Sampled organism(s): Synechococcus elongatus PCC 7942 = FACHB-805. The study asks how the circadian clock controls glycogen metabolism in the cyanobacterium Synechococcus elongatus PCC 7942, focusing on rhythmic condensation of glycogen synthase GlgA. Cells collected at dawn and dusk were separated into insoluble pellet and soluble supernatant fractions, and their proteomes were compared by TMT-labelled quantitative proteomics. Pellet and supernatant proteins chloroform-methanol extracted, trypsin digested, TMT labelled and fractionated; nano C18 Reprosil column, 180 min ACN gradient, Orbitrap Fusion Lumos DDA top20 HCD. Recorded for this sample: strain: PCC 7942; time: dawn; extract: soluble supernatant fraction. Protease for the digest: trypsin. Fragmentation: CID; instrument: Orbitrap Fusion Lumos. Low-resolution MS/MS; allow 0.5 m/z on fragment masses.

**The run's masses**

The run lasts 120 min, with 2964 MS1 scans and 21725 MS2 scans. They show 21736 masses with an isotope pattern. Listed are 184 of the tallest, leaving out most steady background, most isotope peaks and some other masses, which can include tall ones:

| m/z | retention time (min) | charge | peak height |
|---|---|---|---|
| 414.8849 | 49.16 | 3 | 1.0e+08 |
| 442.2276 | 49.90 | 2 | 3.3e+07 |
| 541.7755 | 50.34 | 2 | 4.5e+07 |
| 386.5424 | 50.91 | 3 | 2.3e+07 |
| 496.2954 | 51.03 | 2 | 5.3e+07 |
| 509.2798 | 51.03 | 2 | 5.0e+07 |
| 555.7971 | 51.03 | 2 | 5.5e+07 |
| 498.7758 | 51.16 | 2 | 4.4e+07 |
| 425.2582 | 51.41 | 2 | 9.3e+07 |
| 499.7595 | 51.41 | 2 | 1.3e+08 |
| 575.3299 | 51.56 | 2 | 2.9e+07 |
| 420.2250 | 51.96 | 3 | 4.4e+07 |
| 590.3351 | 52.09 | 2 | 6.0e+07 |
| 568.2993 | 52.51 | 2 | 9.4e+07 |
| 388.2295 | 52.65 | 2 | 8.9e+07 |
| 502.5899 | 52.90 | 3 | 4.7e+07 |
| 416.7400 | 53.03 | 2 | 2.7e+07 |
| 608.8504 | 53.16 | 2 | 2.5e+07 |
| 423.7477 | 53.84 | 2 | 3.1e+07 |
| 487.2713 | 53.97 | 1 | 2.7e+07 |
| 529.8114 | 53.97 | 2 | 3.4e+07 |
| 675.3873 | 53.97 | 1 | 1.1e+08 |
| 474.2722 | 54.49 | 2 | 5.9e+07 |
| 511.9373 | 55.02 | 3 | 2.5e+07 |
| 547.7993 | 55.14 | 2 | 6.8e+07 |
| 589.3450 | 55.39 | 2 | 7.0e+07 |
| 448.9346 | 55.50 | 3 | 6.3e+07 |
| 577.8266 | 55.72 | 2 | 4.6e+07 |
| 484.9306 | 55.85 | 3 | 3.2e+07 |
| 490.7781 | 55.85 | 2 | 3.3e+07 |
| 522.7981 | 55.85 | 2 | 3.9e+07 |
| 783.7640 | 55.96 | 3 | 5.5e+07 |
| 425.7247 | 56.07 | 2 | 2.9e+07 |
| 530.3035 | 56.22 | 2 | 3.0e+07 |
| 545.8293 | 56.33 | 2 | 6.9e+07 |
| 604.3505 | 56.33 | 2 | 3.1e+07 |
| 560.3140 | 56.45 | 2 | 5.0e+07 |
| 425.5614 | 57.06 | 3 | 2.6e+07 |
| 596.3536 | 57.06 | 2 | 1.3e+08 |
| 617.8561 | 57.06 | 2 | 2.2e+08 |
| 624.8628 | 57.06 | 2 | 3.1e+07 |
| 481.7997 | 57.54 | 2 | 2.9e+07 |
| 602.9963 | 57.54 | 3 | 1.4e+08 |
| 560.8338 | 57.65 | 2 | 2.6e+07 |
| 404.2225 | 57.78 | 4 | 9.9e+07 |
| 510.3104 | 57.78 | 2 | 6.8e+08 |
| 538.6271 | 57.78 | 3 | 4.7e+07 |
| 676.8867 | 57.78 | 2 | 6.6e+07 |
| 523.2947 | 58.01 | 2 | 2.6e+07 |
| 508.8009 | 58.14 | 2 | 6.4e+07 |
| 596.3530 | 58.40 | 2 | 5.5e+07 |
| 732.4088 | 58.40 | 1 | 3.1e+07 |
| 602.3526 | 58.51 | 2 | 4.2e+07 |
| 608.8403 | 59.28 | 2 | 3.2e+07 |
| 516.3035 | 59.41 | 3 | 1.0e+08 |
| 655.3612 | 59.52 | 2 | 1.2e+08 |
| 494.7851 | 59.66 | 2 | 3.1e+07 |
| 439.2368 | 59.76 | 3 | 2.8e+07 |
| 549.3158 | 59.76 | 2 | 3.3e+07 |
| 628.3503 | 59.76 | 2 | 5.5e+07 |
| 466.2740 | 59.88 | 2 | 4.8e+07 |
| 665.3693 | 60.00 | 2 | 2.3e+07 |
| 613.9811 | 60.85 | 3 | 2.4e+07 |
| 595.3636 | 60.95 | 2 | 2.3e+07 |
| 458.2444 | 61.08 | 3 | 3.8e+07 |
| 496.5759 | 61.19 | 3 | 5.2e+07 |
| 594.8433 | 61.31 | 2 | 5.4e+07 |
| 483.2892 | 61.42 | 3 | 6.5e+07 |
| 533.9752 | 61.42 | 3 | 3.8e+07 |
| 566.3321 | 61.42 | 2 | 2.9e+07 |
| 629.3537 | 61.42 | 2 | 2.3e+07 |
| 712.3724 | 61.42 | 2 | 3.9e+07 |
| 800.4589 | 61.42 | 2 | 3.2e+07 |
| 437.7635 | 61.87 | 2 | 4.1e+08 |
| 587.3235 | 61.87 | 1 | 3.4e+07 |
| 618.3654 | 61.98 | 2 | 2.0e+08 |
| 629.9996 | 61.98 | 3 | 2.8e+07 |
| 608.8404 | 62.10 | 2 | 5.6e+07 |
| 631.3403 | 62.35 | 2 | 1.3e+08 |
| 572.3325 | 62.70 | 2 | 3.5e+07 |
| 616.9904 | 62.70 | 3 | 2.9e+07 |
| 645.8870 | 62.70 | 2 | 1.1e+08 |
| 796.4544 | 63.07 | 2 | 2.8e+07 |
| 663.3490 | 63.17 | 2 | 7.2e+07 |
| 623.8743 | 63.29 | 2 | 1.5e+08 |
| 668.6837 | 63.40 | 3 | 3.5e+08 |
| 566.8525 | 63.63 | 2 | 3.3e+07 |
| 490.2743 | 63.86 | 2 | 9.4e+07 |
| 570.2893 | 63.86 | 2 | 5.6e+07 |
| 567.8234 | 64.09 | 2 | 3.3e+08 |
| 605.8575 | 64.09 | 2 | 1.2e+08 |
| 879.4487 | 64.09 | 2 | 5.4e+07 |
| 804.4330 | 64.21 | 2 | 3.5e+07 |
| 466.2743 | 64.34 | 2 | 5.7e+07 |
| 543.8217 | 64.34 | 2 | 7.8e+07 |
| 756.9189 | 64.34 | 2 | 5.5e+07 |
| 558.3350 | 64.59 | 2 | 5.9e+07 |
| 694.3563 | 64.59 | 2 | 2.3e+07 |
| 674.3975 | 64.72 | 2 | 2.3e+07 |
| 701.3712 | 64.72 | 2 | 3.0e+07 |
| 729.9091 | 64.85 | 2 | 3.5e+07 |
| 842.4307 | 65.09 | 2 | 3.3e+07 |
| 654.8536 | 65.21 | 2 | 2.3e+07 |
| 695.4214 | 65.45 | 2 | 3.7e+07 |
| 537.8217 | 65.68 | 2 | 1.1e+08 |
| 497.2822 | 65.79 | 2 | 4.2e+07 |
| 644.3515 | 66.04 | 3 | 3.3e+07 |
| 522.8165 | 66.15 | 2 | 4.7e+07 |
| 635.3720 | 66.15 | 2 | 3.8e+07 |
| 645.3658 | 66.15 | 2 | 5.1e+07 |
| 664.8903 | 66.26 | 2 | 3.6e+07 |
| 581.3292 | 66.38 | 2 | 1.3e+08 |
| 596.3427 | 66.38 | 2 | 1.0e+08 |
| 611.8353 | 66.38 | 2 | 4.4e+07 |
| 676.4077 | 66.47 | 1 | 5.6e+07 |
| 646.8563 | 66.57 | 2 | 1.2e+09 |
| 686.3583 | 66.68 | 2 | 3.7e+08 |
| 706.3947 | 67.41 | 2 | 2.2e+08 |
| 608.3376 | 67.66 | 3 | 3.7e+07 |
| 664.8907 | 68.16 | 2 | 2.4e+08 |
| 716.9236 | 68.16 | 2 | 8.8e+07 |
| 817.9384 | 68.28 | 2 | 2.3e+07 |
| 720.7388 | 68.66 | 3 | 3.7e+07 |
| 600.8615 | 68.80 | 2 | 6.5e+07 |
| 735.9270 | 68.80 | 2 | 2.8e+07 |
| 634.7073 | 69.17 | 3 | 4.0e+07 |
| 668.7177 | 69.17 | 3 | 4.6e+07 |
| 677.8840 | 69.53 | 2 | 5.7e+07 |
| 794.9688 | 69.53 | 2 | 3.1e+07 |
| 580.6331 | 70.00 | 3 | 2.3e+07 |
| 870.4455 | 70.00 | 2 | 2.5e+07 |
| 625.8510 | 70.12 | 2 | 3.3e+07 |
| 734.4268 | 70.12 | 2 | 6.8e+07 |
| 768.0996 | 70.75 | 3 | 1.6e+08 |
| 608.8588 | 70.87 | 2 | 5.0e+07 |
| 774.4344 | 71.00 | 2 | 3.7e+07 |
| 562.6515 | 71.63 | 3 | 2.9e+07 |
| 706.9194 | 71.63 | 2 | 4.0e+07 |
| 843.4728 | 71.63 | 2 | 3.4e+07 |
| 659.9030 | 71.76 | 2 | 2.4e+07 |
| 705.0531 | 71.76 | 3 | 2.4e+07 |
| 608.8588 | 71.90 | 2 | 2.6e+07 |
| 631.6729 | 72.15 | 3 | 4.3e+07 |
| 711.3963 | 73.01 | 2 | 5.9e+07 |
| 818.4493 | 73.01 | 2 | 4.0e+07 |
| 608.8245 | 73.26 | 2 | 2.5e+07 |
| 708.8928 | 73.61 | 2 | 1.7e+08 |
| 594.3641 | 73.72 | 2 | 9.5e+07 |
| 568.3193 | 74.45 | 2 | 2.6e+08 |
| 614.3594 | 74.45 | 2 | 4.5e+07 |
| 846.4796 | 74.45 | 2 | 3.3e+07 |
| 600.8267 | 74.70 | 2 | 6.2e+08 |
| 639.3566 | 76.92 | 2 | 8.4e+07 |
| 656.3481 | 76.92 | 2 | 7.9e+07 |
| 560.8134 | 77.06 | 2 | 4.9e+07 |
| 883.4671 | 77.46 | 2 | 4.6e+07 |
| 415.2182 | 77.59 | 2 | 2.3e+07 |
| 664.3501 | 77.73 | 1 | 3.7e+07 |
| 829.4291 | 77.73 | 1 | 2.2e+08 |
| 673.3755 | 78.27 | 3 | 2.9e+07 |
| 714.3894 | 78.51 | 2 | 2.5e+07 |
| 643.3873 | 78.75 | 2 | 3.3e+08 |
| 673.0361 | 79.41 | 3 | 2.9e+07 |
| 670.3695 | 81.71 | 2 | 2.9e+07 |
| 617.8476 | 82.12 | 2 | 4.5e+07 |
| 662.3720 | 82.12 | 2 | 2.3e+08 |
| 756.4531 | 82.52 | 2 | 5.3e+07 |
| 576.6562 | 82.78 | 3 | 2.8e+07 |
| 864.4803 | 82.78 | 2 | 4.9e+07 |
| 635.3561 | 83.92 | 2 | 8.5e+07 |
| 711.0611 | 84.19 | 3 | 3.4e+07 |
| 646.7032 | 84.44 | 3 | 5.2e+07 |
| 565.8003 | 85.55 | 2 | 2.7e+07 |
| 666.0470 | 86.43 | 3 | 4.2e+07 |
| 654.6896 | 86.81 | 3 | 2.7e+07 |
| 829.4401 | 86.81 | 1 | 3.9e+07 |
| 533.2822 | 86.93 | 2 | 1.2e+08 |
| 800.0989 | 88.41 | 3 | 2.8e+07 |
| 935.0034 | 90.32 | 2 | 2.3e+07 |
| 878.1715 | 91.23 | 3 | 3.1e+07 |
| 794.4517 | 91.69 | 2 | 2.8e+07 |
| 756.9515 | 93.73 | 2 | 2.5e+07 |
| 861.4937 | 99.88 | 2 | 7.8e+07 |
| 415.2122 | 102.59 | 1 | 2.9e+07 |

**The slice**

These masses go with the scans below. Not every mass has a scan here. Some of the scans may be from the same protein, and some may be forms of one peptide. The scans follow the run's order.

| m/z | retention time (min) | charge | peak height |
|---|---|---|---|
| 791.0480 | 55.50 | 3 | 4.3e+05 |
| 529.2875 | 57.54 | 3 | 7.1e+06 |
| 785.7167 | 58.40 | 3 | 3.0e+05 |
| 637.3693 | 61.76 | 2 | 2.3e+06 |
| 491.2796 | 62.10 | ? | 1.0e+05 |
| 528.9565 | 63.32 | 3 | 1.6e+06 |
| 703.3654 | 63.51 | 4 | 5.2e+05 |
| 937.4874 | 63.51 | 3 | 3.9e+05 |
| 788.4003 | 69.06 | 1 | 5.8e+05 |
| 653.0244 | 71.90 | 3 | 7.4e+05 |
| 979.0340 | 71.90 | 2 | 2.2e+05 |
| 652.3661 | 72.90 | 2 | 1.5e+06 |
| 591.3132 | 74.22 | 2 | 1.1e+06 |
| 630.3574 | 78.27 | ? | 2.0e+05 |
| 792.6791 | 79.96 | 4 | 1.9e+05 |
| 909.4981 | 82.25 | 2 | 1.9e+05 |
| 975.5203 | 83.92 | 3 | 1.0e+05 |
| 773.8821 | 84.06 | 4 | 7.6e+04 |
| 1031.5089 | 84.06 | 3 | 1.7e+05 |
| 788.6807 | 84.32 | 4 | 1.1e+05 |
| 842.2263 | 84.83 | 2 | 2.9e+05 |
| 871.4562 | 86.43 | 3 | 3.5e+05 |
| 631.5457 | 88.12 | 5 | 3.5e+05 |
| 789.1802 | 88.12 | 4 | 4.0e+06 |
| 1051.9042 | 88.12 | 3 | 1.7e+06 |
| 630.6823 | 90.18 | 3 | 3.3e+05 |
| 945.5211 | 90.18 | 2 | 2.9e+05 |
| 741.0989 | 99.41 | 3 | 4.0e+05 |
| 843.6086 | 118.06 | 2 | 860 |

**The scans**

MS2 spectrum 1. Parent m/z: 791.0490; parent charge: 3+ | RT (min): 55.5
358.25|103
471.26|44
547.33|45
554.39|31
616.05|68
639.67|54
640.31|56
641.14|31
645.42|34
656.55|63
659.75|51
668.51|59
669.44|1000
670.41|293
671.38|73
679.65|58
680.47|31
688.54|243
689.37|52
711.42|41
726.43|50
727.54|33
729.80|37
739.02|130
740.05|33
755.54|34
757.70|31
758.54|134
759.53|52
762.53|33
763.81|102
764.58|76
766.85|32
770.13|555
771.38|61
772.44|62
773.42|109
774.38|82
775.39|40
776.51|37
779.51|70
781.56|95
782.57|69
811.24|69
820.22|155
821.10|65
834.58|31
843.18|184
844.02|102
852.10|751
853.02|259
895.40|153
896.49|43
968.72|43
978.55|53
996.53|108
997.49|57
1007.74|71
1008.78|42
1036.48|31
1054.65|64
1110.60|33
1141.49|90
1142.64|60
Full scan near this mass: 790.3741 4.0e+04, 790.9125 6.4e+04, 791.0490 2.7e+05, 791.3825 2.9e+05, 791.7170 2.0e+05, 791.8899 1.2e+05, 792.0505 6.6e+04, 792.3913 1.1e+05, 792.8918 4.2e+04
Peak annotations: b4 669.44; y14(2+) 852.10; b4 13C 670.41; y11(2+) 688.54; b6 or b14(2+) 895.40; y12(2+) 739.02; b7 996.53; b1 358.25; y9 1141.49; y9 13C 1142.64; b7 13C 997.49; b7-H2O 978.55; y5 711.42; b12(2+) 766.85; b3 554.39; y8-H2O 1036.48
Proposed peptide: [TMT6plex]-QPVDPETPHSSQQQFM[Oxidation]NR 99%

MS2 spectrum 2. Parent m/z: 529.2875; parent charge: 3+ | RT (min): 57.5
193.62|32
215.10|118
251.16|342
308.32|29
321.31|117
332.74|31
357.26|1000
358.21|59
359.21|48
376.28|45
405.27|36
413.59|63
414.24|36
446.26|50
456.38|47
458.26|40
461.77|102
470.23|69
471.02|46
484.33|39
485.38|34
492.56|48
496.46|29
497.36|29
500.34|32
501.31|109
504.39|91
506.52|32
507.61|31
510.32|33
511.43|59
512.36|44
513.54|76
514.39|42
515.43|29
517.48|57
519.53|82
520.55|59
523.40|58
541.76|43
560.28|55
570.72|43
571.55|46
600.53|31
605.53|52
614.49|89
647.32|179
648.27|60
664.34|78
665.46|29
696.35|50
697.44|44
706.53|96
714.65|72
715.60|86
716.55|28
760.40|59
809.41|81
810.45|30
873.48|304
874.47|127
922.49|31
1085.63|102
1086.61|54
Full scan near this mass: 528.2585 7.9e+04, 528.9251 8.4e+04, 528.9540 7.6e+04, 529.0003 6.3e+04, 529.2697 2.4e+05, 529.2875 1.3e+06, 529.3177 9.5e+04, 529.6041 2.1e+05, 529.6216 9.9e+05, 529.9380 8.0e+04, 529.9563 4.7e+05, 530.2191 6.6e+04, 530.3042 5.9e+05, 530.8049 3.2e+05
Peak annotations: b4(2+) 357.26; b2(2+) 251.16; y8 873.48; y6 647.32; y8 13C 874.47; b2 501.31; y10 1085.63; b11(2+) 706.53; b9(2+) 614.49; b5-NH3 809.41; y6 13C 648.27; y7 760.40; y5 560.28; y10 13C 1086.61; b4-NH3 696.35; y4 446.26; b1(2+) 193.62; b6-NH3 922.49; b5-NH3 13C 810.45
Proposed peptide: [TMT6plex]-RDPDLLSNSPSR 99%

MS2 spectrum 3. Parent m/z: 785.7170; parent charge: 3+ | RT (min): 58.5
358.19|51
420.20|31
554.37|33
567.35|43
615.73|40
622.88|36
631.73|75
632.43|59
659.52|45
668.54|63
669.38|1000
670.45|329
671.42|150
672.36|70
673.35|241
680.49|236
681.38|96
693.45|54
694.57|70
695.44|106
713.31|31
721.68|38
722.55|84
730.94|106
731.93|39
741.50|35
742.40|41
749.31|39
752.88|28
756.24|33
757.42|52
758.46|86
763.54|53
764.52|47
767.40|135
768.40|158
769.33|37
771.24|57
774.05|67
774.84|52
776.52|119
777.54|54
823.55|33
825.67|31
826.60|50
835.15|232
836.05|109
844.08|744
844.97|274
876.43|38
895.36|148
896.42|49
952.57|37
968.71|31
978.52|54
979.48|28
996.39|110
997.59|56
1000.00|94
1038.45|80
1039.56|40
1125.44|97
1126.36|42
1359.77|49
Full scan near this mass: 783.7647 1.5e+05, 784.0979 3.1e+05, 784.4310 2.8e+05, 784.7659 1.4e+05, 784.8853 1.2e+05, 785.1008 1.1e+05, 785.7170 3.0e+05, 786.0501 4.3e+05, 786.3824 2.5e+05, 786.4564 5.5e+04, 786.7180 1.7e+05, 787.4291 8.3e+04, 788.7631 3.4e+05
Compared with scan 1, the neutral mass is about 16.00 Da lighter. Shared peaks include that scan's b1, b4 and b7. Shifted by that mass, divided by the ion's charge: that scan's y5 to 695.44, y9 to 1125.44, y11(2+) to 680.49, y12(2+) to 730.94, y14(2+) to 844.08.
Peak annotations: b4 669.38; y14(2+) 844.08; b4 13C 670.45; y11(2+) 680.49; y14-H2O(2+) or y14-NH3(2+) 835.15; b6 895.36; b7 996.39; y5 695.44; y12(2+) 730.94; y9 1125.44; y8 1038.45; y10(2+) 631.73; b7 13C 997.59; b7-H2O 978.52; b1 358.19; b6 13C 896.42; y11 1359.77; b10(2+) 659.52; y4 567.35; y9 13C 1126.36; b9(2+) 615.73; y8 13C 1039.56; b5-NH3 749.31; y3 420.20
Proposed peptide: [TMT6plex]-QPVDPETPHSSQQQFMNR 99%

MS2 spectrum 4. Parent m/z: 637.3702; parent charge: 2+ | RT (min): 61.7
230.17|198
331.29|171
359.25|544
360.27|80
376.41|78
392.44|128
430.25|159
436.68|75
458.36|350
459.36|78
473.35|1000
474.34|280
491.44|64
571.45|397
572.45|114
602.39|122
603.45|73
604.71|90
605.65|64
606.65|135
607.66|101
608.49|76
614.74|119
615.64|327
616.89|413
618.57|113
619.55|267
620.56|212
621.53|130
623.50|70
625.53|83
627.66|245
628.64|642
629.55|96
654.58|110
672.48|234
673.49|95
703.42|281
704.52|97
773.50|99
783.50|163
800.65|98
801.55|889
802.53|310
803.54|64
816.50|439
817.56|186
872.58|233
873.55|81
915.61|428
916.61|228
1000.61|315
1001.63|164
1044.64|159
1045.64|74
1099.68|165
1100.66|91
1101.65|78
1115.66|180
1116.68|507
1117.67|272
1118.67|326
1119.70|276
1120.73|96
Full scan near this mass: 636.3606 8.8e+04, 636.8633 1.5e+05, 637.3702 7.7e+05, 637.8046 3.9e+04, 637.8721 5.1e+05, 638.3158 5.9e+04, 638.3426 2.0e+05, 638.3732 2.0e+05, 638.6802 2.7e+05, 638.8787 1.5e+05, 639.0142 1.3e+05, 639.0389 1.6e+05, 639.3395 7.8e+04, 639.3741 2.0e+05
Peak annotations: y4 473.35; b5 801.55; precursor-H2O(2+) 628.64; b1 359.25; y7 816.50; y8 915.61; b3 571.45; b2 458.36; b7 1000.61; b5 13C 802.53; y6 703.42; y4 13C 474.34; b4 672.48; b6 872.58; y8 13C 916.61; y7 13C 817.56; a1 331.29; b8 1099.68; b7 13C 1001.63; b5-H2O 783.50; y5 602.39; b3 13C 572.45; a5 773.50; y6 13C 704.52; b4 13C 673.49; b8 13C 1100.66; b6 13C 873.55; b1 13C 360.27; b2 13C 459.36
Proposed peptide: [TMT6plex]-EVLTEAQVR 99%

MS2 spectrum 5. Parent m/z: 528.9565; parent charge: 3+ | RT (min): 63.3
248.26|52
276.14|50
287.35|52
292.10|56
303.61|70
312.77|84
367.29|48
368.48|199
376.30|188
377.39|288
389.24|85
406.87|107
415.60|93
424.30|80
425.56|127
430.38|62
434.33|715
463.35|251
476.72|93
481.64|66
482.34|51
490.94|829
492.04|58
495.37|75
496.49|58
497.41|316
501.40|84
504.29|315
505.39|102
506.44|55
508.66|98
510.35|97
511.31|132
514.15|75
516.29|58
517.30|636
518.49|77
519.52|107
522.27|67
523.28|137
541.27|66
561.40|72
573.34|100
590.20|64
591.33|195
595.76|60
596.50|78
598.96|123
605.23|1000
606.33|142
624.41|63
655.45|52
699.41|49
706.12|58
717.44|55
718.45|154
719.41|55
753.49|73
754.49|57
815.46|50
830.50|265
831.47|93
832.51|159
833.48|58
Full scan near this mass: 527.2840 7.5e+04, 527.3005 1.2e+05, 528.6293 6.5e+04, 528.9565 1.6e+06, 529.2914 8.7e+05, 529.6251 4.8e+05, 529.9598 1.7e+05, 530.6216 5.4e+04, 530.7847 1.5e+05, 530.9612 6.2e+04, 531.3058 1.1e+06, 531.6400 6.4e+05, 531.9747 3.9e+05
Peak annotations: y5 605.23; b7(2+) 490.94; b6(2+) 434.33; y4 504.29; b5(2+) 377.39; y7 832.51; y6 718.45; b3 523.28; b9(2+) 598.96; y4 13C 505.39; y3 389.24; b4(2+) 312.77; b2 424.30; a3 495.37; b5 753.49; b8(2+) 541.27; b4 624.41; y7 13C 833.48; y6 13C 719.41; b10(2+) 655.45; y2 276.14; y7-NH3 815.46; b1 367.29
Proposed peptide: [TMT6plex]-HGVTENLTDLTR 99%

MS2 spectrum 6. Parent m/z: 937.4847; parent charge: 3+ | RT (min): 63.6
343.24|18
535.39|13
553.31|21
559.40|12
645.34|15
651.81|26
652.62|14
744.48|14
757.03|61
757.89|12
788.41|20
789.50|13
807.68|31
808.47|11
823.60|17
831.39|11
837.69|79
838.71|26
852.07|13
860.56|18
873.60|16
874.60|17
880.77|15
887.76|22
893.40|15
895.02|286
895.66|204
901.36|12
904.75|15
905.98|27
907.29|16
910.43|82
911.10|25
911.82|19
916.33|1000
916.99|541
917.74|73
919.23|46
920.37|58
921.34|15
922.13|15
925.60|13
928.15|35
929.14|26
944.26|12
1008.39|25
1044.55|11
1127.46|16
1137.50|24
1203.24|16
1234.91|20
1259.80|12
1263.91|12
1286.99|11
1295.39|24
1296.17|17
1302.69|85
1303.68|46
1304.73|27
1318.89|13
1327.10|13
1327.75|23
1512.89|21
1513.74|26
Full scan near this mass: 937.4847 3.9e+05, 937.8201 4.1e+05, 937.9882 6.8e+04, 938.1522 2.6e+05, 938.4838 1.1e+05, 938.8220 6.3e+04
Peak annotations: y14-H2O(2+) 910.43; b12(2+) 837.69; y9 1137.50; y20(2+) 1234.91
Proposed peptide: [TMT6plex]-ISEETALAQSGK[TMT6plex]PNEM[Oxidation]SQM[Oxidation]LR 90%

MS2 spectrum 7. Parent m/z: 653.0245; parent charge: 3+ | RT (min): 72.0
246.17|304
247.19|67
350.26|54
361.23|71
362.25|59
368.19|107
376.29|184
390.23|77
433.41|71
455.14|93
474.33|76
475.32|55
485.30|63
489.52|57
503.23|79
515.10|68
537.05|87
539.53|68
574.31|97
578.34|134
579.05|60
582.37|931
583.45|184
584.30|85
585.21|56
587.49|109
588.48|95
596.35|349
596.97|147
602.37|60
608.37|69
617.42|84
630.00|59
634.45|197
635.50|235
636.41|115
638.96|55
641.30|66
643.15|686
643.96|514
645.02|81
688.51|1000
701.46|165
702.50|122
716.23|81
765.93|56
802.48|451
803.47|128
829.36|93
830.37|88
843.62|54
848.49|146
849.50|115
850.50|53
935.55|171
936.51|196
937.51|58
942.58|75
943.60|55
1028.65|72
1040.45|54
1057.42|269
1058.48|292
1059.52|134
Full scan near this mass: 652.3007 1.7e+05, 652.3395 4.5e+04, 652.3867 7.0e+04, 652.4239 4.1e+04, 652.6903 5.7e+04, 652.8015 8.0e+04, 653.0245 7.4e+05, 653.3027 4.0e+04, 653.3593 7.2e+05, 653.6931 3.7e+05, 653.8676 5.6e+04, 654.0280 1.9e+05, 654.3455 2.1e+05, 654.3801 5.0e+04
Peak annotations: b11(2+) 688.51; y5 582.37; b6 802.48; b9(2+) 596.35; y9 1058.48; y5 13C 583.45; y10(2+) 578.34; y9 13C 1059.52; b6 13C 803.47; b9-H2O(2+) 587.49; b8 1028.65; y4 485.30
Proposed peptide: [TMT6plex]-SATELAPEYLAPPVNR 90%

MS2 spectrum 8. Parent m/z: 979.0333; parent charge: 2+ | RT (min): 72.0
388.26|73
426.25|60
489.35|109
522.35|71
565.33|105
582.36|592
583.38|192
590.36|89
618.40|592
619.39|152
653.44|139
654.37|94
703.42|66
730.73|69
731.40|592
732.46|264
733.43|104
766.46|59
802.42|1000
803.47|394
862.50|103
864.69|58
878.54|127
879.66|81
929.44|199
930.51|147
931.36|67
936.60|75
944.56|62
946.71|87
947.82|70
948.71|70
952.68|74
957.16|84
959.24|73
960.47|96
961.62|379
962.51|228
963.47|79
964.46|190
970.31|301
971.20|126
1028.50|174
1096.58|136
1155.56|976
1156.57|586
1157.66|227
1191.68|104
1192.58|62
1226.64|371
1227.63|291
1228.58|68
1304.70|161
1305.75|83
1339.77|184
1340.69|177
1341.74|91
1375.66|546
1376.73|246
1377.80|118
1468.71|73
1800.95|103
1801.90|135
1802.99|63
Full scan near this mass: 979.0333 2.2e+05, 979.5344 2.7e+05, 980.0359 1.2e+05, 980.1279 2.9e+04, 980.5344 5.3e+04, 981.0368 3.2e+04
Same neutral mass as scan 7, in a different charge state and at about the same time. Recurring here: scan 7's b6, b8 and y5.
Peak annotations: b6 802.42; y10 1155.56; y5 582.36; b4 618.40; b5 731.40; y10 13C 1156.57; b11 1375.66; b6 13C 803.47; y11 1226.64; precursor-H2O(2+) 970.31; y11 13C 1227.63; b5 13C 732.46; b11 13C 1376.73; y8 929.44; y5 13C 583.38; y12 1339.77; y12 13C 1340.69; b8 1028.50; b10 1304.70; b4 13C 619.39; y8 13C 930.51; y6 653.44; b3 489.35; y5-NH3 565.33; b9 1191.68; a4 590.36; b10 13C 1305.75; y13 1468.71; a5 703.42; b9 13C 1192.58; y7 766.46
Proposed peptide: [TMT6plex]-SATELAPEYLAPPVNR 99%

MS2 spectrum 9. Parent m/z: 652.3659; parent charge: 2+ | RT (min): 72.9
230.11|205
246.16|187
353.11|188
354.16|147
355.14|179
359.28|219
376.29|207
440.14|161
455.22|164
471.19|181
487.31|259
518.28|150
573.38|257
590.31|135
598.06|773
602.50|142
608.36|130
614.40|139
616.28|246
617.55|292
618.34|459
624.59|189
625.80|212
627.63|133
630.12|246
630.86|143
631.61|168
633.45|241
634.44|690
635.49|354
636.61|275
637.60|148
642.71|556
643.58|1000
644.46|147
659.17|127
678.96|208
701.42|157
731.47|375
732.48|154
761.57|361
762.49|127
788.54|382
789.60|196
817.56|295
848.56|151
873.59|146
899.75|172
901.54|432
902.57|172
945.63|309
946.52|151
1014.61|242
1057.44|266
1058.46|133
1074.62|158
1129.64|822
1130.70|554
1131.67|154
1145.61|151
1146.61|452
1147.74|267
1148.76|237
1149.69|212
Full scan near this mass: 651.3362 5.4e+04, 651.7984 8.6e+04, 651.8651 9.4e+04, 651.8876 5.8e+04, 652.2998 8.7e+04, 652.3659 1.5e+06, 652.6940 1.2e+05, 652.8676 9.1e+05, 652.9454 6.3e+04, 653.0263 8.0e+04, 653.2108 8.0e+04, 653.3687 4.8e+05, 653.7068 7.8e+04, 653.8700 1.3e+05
Peak annotations: precursor-H2O(2+) 643.58; b8 1129.64; b8 13C 1130.70; b3 618.34; b6 901.54; b5 788.54; b4 731.47; y8 945.63; y7 817.56; b2 487.31; y5 573.38; b7 1014.61; b1 359.28; b5 13C 789.60; b6 13C 902.57; b4 13C 732.48; y8 13C 946.52; a6 873.59; a3 590.31
Proposed peptide: [TMT6plex]-EQMIGLIDR 99%

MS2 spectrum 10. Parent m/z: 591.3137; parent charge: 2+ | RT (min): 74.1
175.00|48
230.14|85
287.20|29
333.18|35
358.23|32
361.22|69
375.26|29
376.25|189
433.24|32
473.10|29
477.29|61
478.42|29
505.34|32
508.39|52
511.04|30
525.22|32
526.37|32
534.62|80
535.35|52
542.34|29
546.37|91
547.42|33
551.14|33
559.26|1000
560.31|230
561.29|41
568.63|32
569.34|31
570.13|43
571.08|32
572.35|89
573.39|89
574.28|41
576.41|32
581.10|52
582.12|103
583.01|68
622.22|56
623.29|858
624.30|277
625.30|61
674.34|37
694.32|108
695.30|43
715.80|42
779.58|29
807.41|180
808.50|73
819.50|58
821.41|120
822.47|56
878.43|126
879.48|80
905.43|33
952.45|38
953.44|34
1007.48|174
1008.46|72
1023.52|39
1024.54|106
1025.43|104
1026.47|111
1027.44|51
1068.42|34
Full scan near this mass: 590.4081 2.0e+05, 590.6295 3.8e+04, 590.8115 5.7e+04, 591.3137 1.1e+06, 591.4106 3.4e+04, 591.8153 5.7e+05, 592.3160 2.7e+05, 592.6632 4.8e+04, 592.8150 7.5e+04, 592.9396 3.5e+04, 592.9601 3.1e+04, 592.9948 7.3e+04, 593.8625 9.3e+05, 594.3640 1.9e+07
Peak annotations: y5 559.26; b3 623.29; b3 13C 624.30; y5 13C 560.31; b5 807.41; b7 1007.48; b6 878.43; y7 821.41; b4 694.32; precursor-H2O(2+) 582.12; b6 13C 879.48; b5 13C 808.50; b7 13C 1008.46; b1 361.22; y7 13C 822.47; b2 508.39; y1 175.00; b4 13C 695.30; y6 674.34; a1 333.18; y3-NH3 358.23; y3 375.26; y2-NH3 287.20; y5-NH3 542.34
Proposed peptide: [TMT6plex]-MFDALAER 99%

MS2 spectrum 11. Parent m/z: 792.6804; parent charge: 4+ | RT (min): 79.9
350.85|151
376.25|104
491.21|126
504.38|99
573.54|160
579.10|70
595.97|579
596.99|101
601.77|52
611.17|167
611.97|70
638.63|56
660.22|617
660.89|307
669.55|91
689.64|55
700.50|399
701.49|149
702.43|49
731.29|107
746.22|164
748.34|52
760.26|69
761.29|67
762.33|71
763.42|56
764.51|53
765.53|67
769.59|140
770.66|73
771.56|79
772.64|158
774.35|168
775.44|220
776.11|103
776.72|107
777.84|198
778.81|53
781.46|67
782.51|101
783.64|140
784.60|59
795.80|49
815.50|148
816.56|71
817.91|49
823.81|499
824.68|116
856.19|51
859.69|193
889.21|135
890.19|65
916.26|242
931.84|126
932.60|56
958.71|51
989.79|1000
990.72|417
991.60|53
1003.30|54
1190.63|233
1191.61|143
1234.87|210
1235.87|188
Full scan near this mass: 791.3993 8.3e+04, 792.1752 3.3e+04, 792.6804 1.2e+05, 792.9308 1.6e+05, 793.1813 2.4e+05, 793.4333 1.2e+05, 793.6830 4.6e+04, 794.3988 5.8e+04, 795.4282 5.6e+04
Peak annotations: b17(2+) 989.79; b17(3+) 660.22; y8(2+) 595.97; b14(2+) or b21(3+) 823.81; y4 700.50; b16(2+) 916.26; y8 1190.63; b5 775.44; b21(2+) 1234.87; b15(2+) 859.69; b16(3+) 611.17; b12(2+) 746.22; b15(3+) 573.54; y4(2+) 350.85; y4 13C 701.49; y5 815.50; y8 13C 1191.61; y15(2+) or b24(3+) 931.84; y1 376.25; y2 504.38; y9(2+) 669.55; y5 13C 816.56; b13(2+) 795.80
Proposed peptide: [TMT6plex]-VLVAYHEAGHALVGALM[Oxidation]PDYDPVQK[TMT6plex] 99%

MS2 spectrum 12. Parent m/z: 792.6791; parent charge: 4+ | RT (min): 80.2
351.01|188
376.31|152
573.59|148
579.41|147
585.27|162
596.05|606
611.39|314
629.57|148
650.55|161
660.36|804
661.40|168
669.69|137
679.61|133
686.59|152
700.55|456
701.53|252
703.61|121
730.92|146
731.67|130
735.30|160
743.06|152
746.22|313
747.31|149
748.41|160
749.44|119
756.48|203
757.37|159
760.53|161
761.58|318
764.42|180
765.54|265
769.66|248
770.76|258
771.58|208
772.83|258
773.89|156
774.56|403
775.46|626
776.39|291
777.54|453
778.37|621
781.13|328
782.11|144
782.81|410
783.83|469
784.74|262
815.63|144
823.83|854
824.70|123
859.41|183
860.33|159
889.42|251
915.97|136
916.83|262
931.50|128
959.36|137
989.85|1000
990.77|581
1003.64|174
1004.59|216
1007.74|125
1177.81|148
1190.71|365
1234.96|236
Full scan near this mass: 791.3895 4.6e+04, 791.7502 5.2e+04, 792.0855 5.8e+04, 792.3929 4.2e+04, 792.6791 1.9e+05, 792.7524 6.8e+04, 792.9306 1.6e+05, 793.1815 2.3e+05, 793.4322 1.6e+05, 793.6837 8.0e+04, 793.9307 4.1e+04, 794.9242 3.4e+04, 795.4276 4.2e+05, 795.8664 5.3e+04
Same precursor as scan 11 and at about the same time. The peaks in common include that scan's b21(2+), y1, y4, y4(2+), y5, y8, y8(2+) and y9(2+).
Peak annotations: b17(2+) 989.85; b21(3+) or b14(2+) 823.83; b17(3+) 660.36; b5 775.46; y8(2+) 596.05; y4 700.55; y8 1190.71; y11(2+) 761.58; b16(3+) 611.39; b12(2+) 746.22; b5 13C 776.39; y4 13C 701.53; b21(2+) 1234.96; y4(2+) 351.01; b15(2+) 859.41; y1 376.31; b15(3+) 573.59; y5 815.63; y9(2+) 669.69; b16(2+) 915.97
Proposed peptide: [TMT6plex]-VLVAYHEAGHALVGALM[Oxidation]PDYDPVQK[TMT6plex] 99%

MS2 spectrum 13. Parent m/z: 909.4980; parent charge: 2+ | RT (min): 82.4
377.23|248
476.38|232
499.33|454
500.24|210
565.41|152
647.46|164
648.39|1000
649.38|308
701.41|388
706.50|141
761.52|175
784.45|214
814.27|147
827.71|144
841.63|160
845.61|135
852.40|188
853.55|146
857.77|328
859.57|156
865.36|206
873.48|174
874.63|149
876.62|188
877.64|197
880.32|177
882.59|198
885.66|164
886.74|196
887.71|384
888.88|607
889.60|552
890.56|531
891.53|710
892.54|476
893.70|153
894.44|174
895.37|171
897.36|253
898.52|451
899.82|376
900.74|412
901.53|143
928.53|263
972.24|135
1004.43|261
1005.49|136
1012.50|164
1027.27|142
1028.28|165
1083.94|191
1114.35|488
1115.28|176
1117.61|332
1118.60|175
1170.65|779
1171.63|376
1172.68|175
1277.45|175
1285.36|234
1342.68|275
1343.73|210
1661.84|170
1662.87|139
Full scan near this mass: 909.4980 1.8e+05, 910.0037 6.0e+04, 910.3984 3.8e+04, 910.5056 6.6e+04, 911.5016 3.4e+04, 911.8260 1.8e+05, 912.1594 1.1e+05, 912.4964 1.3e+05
Peak annotations: b4 648.39; y10 1170.65; precursor-H2O(2+) 900.74; y6 701.41; y10 13C 1171.63; b8 1117.61; b4 13C 649.38; y12 1342.68; y8 928.53; b7 1004.43; b1 377.23; b2 476.38; y12 13C 1343.73; b8 13C 1118.60; b5 761.52; b6-NH3 873.48; b7 13C 1005.49
Proposed peptide: [TMT6plex]-FVGDLENLPTSLQR 99%

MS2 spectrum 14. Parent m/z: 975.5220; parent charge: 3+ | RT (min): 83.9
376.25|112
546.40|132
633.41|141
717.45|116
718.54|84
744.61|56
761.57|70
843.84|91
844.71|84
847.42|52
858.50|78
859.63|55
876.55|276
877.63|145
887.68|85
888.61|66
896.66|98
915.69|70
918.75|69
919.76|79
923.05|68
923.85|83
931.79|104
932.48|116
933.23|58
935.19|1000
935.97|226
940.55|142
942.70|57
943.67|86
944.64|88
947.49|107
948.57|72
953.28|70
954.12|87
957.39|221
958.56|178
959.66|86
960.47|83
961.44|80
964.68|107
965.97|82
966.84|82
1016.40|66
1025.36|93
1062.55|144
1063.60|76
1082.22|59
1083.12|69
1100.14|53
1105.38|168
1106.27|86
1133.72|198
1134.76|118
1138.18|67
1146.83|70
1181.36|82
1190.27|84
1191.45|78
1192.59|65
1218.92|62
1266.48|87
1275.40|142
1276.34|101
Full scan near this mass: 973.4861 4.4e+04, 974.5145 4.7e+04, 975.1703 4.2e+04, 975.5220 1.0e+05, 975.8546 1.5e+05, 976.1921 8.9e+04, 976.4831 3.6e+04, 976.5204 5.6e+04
Peak annotations: y6 876.55; y9 1133.72; y6 13C 877.63; y8 1062.55; b23(2+) 1275.40; y16(2+) 940.55; y4 633.41; y3 546.40; y9 13C 1134.76; y1 376.25; b15(2+) 896.66; b15-H2O(2+) 887.68; b21(2+) 1190.27; y8 13C 1063.60; b20(2+) 1146.83; y5 761.57; b16-H2O(2+) 923.05; b14(2+) 847.42
Proposed peptide: ILRPESYWFNEVGTVASVDQSGIK[TMT6plex] 90%

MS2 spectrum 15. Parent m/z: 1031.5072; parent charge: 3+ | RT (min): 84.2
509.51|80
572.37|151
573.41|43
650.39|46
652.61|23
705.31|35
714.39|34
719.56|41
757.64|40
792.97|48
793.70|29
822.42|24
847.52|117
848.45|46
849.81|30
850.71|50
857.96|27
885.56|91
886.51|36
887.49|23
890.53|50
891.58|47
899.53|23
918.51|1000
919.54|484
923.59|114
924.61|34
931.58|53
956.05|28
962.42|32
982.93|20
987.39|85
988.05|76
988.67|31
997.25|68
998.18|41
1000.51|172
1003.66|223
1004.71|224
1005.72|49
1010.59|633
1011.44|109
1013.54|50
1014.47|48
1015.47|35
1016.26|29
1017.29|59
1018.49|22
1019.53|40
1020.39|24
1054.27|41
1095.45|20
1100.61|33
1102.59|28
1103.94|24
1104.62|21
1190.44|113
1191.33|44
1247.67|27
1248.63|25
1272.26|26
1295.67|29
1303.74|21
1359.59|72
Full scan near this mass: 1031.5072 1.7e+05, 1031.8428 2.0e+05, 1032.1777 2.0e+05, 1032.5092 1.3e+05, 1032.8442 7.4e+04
Peak annotations: b6-NH3 1000.51; b14(2+) 923.59; b19(2+) 1190.44; b5-NH3 885.56; y8 987.39; b6(2+) 509.51; b15(2+) 997.25; b12(2+) 792.97; y5 714.39; y9 1100.61; y10 1247.67; y10 13C 1248.63; b9 1303.74
Proposed peptide: [TMT6plex]-QQYRPDQASPIANFFLTGDYTM[Oxidation]QR 90%

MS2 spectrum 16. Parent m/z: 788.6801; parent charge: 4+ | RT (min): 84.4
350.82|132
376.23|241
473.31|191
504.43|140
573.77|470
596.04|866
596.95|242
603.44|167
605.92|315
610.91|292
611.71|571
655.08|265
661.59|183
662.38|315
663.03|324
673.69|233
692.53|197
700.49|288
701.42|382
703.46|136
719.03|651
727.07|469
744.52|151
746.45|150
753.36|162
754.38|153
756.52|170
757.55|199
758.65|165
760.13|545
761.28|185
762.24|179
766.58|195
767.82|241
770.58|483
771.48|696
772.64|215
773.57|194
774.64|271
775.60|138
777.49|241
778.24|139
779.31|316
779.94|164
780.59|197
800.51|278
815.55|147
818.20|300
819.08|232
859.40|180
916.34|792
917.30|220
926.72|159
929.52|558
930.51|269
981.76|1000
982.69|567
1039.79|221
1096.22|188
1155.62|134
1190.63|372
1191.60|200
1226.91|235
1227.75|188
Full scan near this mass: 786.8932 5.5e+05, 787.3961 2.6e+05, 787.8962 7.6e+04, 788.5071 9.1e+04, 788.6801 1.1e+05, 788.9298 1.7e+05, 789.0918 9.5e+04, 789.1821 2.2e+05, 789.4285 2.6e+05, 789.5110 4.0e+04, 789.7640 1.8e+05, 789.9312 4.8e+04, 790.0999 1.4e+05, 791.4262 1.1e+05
Against scan 12, the neutral mass is about 16.00 Da lighter. The peaks in common include scan 12's b15(3+), b16(2+), y1, y4, y4(2+), y5, y8 and y8(2+). Moved by the same mass, divided by the ion's charge: that scan's b17(2+) to 981.76, b21(2+) to 1226.91, y11(2+) to 753.36.
Peak annotations: b17(2+) 981.76; y8(2+) 596.04; b16(2+) 916.34; b15(3+) 573.77; y8 1190.63; y4 700.49; y1 376.23; b21(2+) 1226.91; y8 13C 1191.60; b5-H2O 757.55; b15(2+) 859.40; y3 603.44; b20(3+) 779.94; y11(2+) 753.36; y5 815.55; y2 504.43; y4(2+) 350.82
Proposed peptide: [TMT6plex]-VLVAYHEAGHALVGALMPDYDPVQK[TMT6plex] 90%

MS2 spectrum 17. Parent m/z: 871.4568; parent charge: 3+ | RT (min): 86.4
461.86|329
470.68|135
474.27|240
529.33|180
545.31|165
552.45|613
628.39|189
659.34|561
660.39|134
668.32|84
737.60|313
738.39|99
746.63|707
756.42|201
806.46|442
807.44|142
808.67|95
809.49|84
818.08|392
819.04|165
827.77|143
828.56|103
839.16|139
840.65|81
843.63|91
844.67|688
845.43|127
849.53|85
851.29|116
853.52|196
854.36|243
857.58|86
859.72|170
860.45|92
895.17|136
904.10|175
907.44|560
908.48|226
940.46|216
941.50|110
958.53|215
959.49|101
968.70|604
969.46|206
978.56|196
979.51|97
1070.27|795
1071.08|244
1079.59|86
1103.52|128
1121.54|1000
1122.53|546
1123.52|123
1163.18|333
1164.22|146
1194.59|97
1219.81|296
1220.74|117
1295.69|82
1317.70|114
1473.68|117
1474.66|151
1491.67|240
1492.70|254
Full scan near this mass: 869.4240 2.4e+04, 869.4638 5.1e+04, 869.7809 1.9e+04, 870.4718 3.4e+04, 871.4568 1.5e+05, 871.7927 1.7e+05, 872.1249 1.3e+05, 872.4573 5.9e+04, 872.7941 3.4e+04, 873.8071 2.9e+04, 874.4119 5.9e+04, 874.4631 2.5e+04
Peak annotations: b8 1121.54; b18(2+) 1070.27; y13(2+) 746.63; b14-H2O(2+) 844.67; b16-H2O(2+) 968.70; y5 659.34; y7 907.44; b8 13C 1122.53; y6 806.46; b13(2+) 818.08; b19(2+) 1163.18; b20(2+) 1219.81; y13 13C 1492.70; y3 474.27; y13 1491.67; y7 13C 908.48; b7-H2O 940.46; b7 958.53; b5 756.42; y8 978.56; b14(2+) 853.52; b4 628.39; b3 529.33; b15(2+) 904.10; y4 545.31; y14(2+) 827.77; y6 13C 807.44; b15-H2O(2+) 895.17; y5 13C 660.39; b8-H2O 1103.52; y13-H2O 1473.68; b10 1317.70; b7 13C 959.49; y10 1194.59; y8 13C 979.51; b6 857.58; y9 1079.59; y11 1295.69
Proposed peptide: [TMT6plex]-GEIVQTTYPVTDTATFNAWLR 99%

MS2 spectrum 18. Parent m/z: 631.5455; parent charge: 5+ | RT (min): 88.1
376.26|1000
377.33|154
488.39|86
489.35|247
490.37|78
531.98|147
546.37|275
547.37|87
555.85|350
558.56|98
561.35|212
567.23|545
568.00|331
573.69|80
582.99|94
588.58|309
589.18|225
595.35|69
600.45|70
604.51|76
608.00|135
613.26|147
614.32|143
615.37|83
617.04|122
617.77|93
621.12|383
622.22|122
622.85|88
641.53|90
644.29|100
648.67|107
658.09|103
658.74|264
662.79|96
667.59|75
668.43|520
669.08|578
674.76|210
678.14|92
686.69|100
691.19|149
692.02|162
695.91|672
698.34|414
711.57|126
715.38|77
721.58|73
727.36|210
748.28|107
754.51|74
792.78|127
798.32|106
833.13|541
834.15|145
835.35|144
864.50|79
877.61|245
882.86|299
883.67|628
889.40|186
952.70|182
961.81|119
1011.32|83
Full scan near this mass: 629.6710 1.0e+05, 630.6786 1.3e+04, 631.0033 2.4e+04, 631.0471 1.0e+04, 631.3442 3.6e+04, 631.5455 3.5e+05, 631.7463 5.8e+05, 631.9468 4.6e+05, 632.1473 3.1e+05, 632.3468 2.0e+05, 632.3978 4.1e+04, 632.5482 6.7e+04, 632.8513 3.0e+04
Against scan 14, this peptide measures about 229.15 Da heavier. The peaks in common include scan 14's y1 and y3. Moved by the same mass, divided by the ion's charge: scan 14's b14(2+) to 961.81, b15(2+) to 1011.32.
Peak annotations: y1 376.26; y12(2+) 695.91; y9(2+) 567.23; b11(2+) 833.13; b12(2+) 882.86; y3 546.37; y2 489.35; y1 13C 377.33; y8(2+) 531.98; b9(2+) 711.57; y10(2+) 617.04; b14(2+) 961.81; y3 13C 547.37; y7(2+) 488.39; b15(2+) 1011.32; y2 13C 490.37; y11(2+) 667.59; b3-NH3 595.35
Proposed peptide: [TMT6plex]-ILRPESYWFNEVGTVASVDQSGIK[TMT6plex] 90%

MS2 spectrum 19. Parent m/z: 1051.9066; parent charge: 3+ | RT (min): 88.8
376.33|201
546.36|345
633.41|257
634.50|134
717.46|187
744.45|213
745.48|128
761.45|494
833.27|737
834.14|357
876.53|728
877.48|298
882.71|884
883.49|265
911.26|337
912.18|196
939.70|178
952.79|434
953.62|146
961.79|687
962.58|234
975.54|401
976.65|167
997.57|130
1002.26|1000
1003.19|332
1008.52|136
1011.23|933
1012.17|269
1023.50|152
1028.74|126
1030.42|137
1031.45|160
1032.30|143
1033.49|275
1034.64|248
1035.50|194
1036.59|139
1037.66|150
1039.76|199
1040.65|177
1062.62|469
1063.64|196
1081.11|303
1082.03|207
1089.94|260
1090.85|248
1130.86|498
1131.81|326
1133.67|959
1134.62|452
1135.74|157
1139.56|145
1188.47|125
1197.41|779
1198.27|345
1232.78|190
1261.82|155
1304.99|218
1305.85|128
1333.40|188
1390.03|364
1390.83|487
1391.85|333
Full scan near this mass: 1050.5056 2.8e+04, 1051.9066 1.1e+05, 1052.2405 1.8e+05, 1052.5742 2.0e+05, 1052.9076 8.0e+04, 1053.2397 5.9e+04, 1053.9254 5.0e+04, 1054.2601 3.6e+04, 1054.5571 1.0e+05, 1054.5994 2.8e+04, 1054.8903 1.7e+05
Same neutral mass as scan 18, in a different charge state. Recurring here: that scan's b11(2+), b12(2+), b14(2+), b15(2+), y1 and y3.
Peak annotations: y9 1133.67; b15(2+) 1011.23; b12(2+) 882.71; b19(2+) 1197.41; b11(2+) 833.27; y6 876.53; b14(2+) 961.79; y5 761.45; y12 1390.83; y8 1062.62; y9 13C 1134.62; y7 975.54; b23(2+) 1390.03; y3 546.36; b13(2+) 911.26; y12 13C 1391.85; b17-H2O(2+) 1081.11; y6 13C 877.48; y17(2+) 1033.49; y4 633.41; b21(2+) 1304.99; y5-NH3 744.45; y1 376.33; y8 13C 1063.64; y10 1232.78; b22(2+) 1333.40; y7 13C 976.65; b16-H2O(2+) 1037.66; b18(2+) 1139.56; y4 13C 634.50
Proposed peptide: [TMT6plex]-ILRPESYWFNEVGTVASVDQSGIK[TMT6plex] 99%

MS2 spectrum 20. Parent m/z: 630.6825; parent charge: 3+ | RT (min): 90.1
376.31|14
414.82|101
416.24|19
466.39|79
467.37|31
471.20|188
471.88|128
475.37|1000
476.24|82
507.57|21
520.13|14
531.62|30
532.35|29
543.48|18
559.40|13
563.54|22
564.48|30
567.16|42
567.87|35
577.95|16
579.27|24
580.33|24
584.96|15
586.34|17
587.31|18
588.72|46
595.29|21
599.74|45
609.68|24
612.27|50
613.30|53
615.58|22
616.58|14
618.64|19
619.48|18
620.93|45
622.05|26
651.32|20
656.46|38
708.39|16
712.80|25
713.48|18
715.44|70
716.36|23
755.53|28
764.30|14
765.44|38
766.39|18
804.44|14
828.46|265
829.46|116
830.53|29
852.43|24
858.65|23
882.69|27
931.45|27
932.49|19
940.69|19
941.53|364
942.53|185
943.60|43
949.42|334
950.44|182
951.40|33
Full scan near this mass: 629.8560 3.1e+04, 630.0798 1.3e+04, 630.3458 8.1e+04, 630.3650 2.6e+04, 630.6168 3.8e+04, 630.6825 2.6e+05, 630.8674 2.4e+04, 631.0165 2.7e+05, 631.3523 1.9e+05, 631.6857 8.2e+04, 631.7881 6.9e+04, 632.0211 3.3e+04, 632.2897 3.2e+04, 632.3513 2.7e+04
Peak annotations: y8(2+) 475.37; b6 941.53; y8 949.42; b5 828.46; b6(2+) 471.20; b6 13C 942.53; y8 13C 950.44; b5 13C 829.46; b5(2+) 414.82; b4 715.44; y8-H2O 931.45; y7 852.43; y4 579.27; b4 13C 716.36; y8-H2O 13C 932.49
Proposed peptide: [TMT6plex]-LAWDLLPSGEYQLR 99%

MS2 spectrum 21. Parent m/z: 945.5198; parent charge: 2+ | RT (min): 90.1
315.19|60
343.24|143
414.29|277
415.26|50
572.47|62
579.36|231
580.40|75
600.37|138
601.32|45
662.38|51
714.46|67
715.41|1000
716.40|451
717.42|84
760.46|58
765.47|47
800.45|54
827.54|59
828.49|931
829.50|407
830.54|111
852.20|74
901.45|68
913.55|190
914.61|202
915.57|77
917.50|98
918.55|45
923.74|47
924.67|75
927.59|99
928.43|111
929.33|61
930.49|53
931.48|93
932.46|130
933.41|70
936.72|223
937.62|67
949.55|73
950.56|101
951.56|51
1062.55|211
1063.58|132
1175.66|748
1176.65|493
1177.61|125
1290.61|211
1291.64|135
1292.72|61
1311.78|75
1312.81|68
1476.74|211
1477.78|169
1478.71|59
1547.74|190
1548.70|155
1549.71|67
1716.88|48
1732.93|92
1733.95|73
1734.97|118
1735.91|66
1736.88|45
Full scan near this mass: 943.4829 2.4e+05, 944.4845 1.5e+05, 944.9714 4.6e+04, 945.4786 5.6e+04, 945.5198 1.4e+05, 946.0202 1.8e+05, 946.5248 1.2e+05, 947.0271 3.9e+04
Same neutral mass as scan 20, in a different charge state and at about the same time. The peaks in common include that scan's b4, b5, y4 and y8.
Peak annotations: b4 715.41; b5 828.49; y10 1175.66; y10 13C 1176.65; b4 13C 716.40; b5 13C 829.50; b2 414.29; y4 579.36; precursor-H2O(2+) 936.72; y9 1062.55; y11 1290.61; y12 1476.74; y13 1547.74; a6 913.55; y12 13C 1477.78; y13 13C 1548.70; b1 343.24; b3 600.37; y11 13C 1291.64; y9 13C 1063.58; y8-NH3 932.46; y8-H2O 931.48; b10 1311.78; y4 13C 580.40; y8 949.55; y8-NH3 13C 933.41; b10 13C 1312.81; a3 572.47; a1 315.19; a5 800.45; b2 13C 415.26; y6 765.47; b3 13C 601.32
Proposed peptide: [TMT6plex]-LAWDLLPSGEYQLR 99%

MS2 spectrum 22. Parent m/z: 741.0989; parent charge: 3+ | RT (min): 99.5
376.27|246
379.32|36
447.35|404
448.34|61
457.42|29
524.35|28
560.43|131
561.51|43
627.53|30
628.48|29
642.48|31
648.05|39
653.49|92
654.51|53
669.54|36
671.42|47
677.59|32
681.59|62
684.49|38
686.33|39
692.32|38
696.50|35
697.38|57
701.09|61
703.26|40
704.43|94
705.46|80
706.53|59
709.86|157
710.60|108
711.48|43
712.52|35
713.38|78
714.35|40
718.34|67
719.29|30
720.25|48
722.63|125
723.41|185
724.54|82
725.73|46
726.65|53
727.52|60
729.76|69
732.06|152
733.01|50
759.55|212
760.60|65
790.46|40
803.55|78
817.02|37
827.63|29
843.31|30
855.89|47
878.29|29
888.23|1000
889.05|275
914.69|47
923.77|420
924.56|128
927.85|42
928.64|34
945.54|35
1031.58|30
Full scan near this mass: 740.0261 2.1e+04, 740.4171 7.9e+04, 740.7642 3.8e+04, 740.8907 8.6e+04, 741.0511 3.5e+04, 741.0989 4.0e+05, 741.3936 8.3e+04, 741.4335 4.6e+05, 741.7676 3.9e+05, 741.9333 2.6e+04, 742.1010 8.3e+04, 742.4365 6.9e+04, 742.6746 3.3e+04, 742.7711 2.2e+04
Peak annotations: no assignments
Proposed peptide: none found

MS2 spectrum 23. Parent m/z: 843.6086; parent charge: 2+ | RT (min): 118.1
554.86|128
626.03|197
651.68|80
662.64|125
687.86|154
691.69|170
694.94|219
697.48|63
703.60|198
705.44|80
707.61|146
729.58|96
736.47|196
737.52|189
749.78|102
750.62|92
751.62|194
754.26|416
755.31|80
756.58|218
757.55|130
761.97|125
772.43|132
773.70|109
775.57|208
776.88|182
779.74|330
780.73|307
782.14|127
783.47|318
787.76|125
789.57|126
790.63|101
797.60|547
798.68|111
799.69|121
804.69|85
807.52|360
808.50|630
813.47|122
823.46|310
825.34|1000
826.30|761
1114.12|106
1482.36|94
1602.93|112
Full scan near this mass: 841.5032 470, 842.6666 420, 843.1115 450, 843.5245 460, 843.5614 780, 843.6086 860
Peak annotations: no assignments
Proposed peptide: not identified

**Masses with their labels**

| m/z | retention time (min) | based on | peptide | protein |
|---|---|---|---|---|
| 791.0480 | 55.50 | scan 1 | [TMT6plex]-QPVDPETPHSSQQQFM[Oxidation]NR | ppk |
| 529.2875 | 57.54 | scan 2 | [TMT6plex]-RDPDLLSNSPSR | ffh |
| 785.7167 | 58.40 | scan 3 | [TMT6plex]-QPVDPETPHSSQQQFMNR | ppk |
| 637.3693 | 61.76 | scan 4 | [TMT6plex]-EVLTEAQVR | Twitching motility protein (Q31KP0) |
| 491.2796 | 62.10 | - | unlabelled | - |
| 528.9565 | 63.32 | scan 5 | [TMT6plex]-HGVTENLTDLTR | Fe2OG dioxygenase domain-containing protein (Q31NP3) |
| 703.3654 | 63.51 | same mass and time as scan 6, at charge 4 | [TMT6plex]-ISEETALAQSGK[TMT6plex]PNEM[Oxidation]SQM[Oxidation]LR | Twitching motility protein (Q31KP0) |
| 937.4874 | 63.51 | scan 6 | [TMT6plex]-ISEETALAQSGK[TMT6plex]PNEM[Oxidation]SQM[Oxidation]LR | Twitching motility protein (Q31KP0) |
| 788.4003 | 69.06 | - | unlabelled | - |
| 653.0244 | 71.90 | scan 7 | [TMT6plex]-SATELAPEYLAPPVNR | Fe2OG dioxygenase domain-containing protein (Q31NP3) |
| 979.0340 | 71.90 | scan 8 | [TMT6plex]-SATELAPEYLAPPVNR | Fe2OG dioxygenase domain-containing protein (Q31NP3) |
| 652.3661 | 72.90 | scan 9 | [TMT6plex]-EQMIGLIDR | ppk |
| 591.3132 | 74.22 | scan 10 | [TMT6plex]-MFDALAER | ffh |
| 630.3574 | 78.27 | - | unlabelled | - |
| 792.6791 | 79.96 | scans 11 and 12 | [TMT6plex]-VLVAYHEAGHALVGALM[Oxidation]PDYDPVQK[TMT6plex] | ftsH |
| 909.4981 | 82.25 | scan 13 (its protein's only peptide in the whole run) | [TMT6plex]-FVGDLENLPTSLQR | Isoprenyl transferase (Q31RM3) (rests on one peptide) |
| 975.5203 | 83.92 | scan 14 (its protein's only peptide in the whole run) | ILRPESYWFNEVGTVASVDQSGIK[TMT6plex] | psaE (rests on one peptide) |
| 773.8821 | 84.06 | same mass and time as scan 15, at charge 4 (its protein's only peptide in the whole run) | [TMT6plex]-QQYRPDQASPIANFFLTGDYTM[Oxidation]QR | pds (rests on one peptide) |
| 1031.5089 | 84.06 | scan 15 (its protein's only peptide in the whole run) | [TMT6plex]-QQYRPDQASPIANFFLTGDYTM[Oxidation]QR | pds (rests on one peptide) |
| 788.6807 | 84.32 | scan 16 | [TMT6plex]-VLVAYHEAGHALVGALMPDYDPVQK[TMT6plex] | ftsH |
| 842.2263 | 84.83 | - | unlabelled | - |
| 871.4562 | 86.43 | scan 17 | [TMT6plex]-GEIVQTTYPVTDTATFNAWLR | Twitching motility protein (Q31KP0) |
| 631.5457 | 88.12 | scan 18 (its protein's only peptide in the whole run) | [TMT6plex]-ILRPESYWFNEVGTVASVDQSGIK[TMT6plex] | psaE (rests on one peptide) |
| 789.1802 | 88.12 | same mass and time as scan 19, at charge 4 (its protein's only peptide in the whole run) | [TMT6plex]-ILRPESYWFNEVGTVASVDQSGIK[TMT6plex] | psaE (rests on one peptide) |
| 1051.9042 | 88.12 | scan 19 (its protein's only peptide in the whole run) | [TMT6plex]-ILRPESYWFNEVGTVASVDQSGIK[TMT6plex] | psaE (rests on one peptide) |
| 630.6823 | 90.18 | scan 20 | [TMT6plex]-LAWDLLPSGEYQLR | ppk |
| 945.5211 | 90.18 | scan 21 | [TMT6plex]-LAWDLLPSGEYQLR | ppk |
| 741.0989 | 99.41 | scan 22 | unlabelled | - |
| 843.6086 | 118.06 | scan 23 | unlabelled | - |

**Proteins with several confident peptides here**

- Scans 1, 3, 9, 20 and 21: 3 peptides of Polyphosphate kinase (ppk, Q31MX3). These scans cover residues 557-565 and 695-726 of its 731 residues.
- Scans 2 and 10: 2 peptides of Signal recognition particle protein (ffh, Q55311). These scans cover residues 1-8 and 387-398 of its 485 residues.
- Scans 4, 6 and 17: 3 peptides of Twitching motility protein (Synpcc7942_2349, Q31KP0). These scans cover residues 78-107 and 374-394 of its 397 residues.
- Scans 5, 7 and 8: 2 peptides of Fe2OG dioxygenase domain-containing protein (Synpcc7942_1296, Q31NP3). These scans cover residues 185-196 and 209-224 of its 231 residues.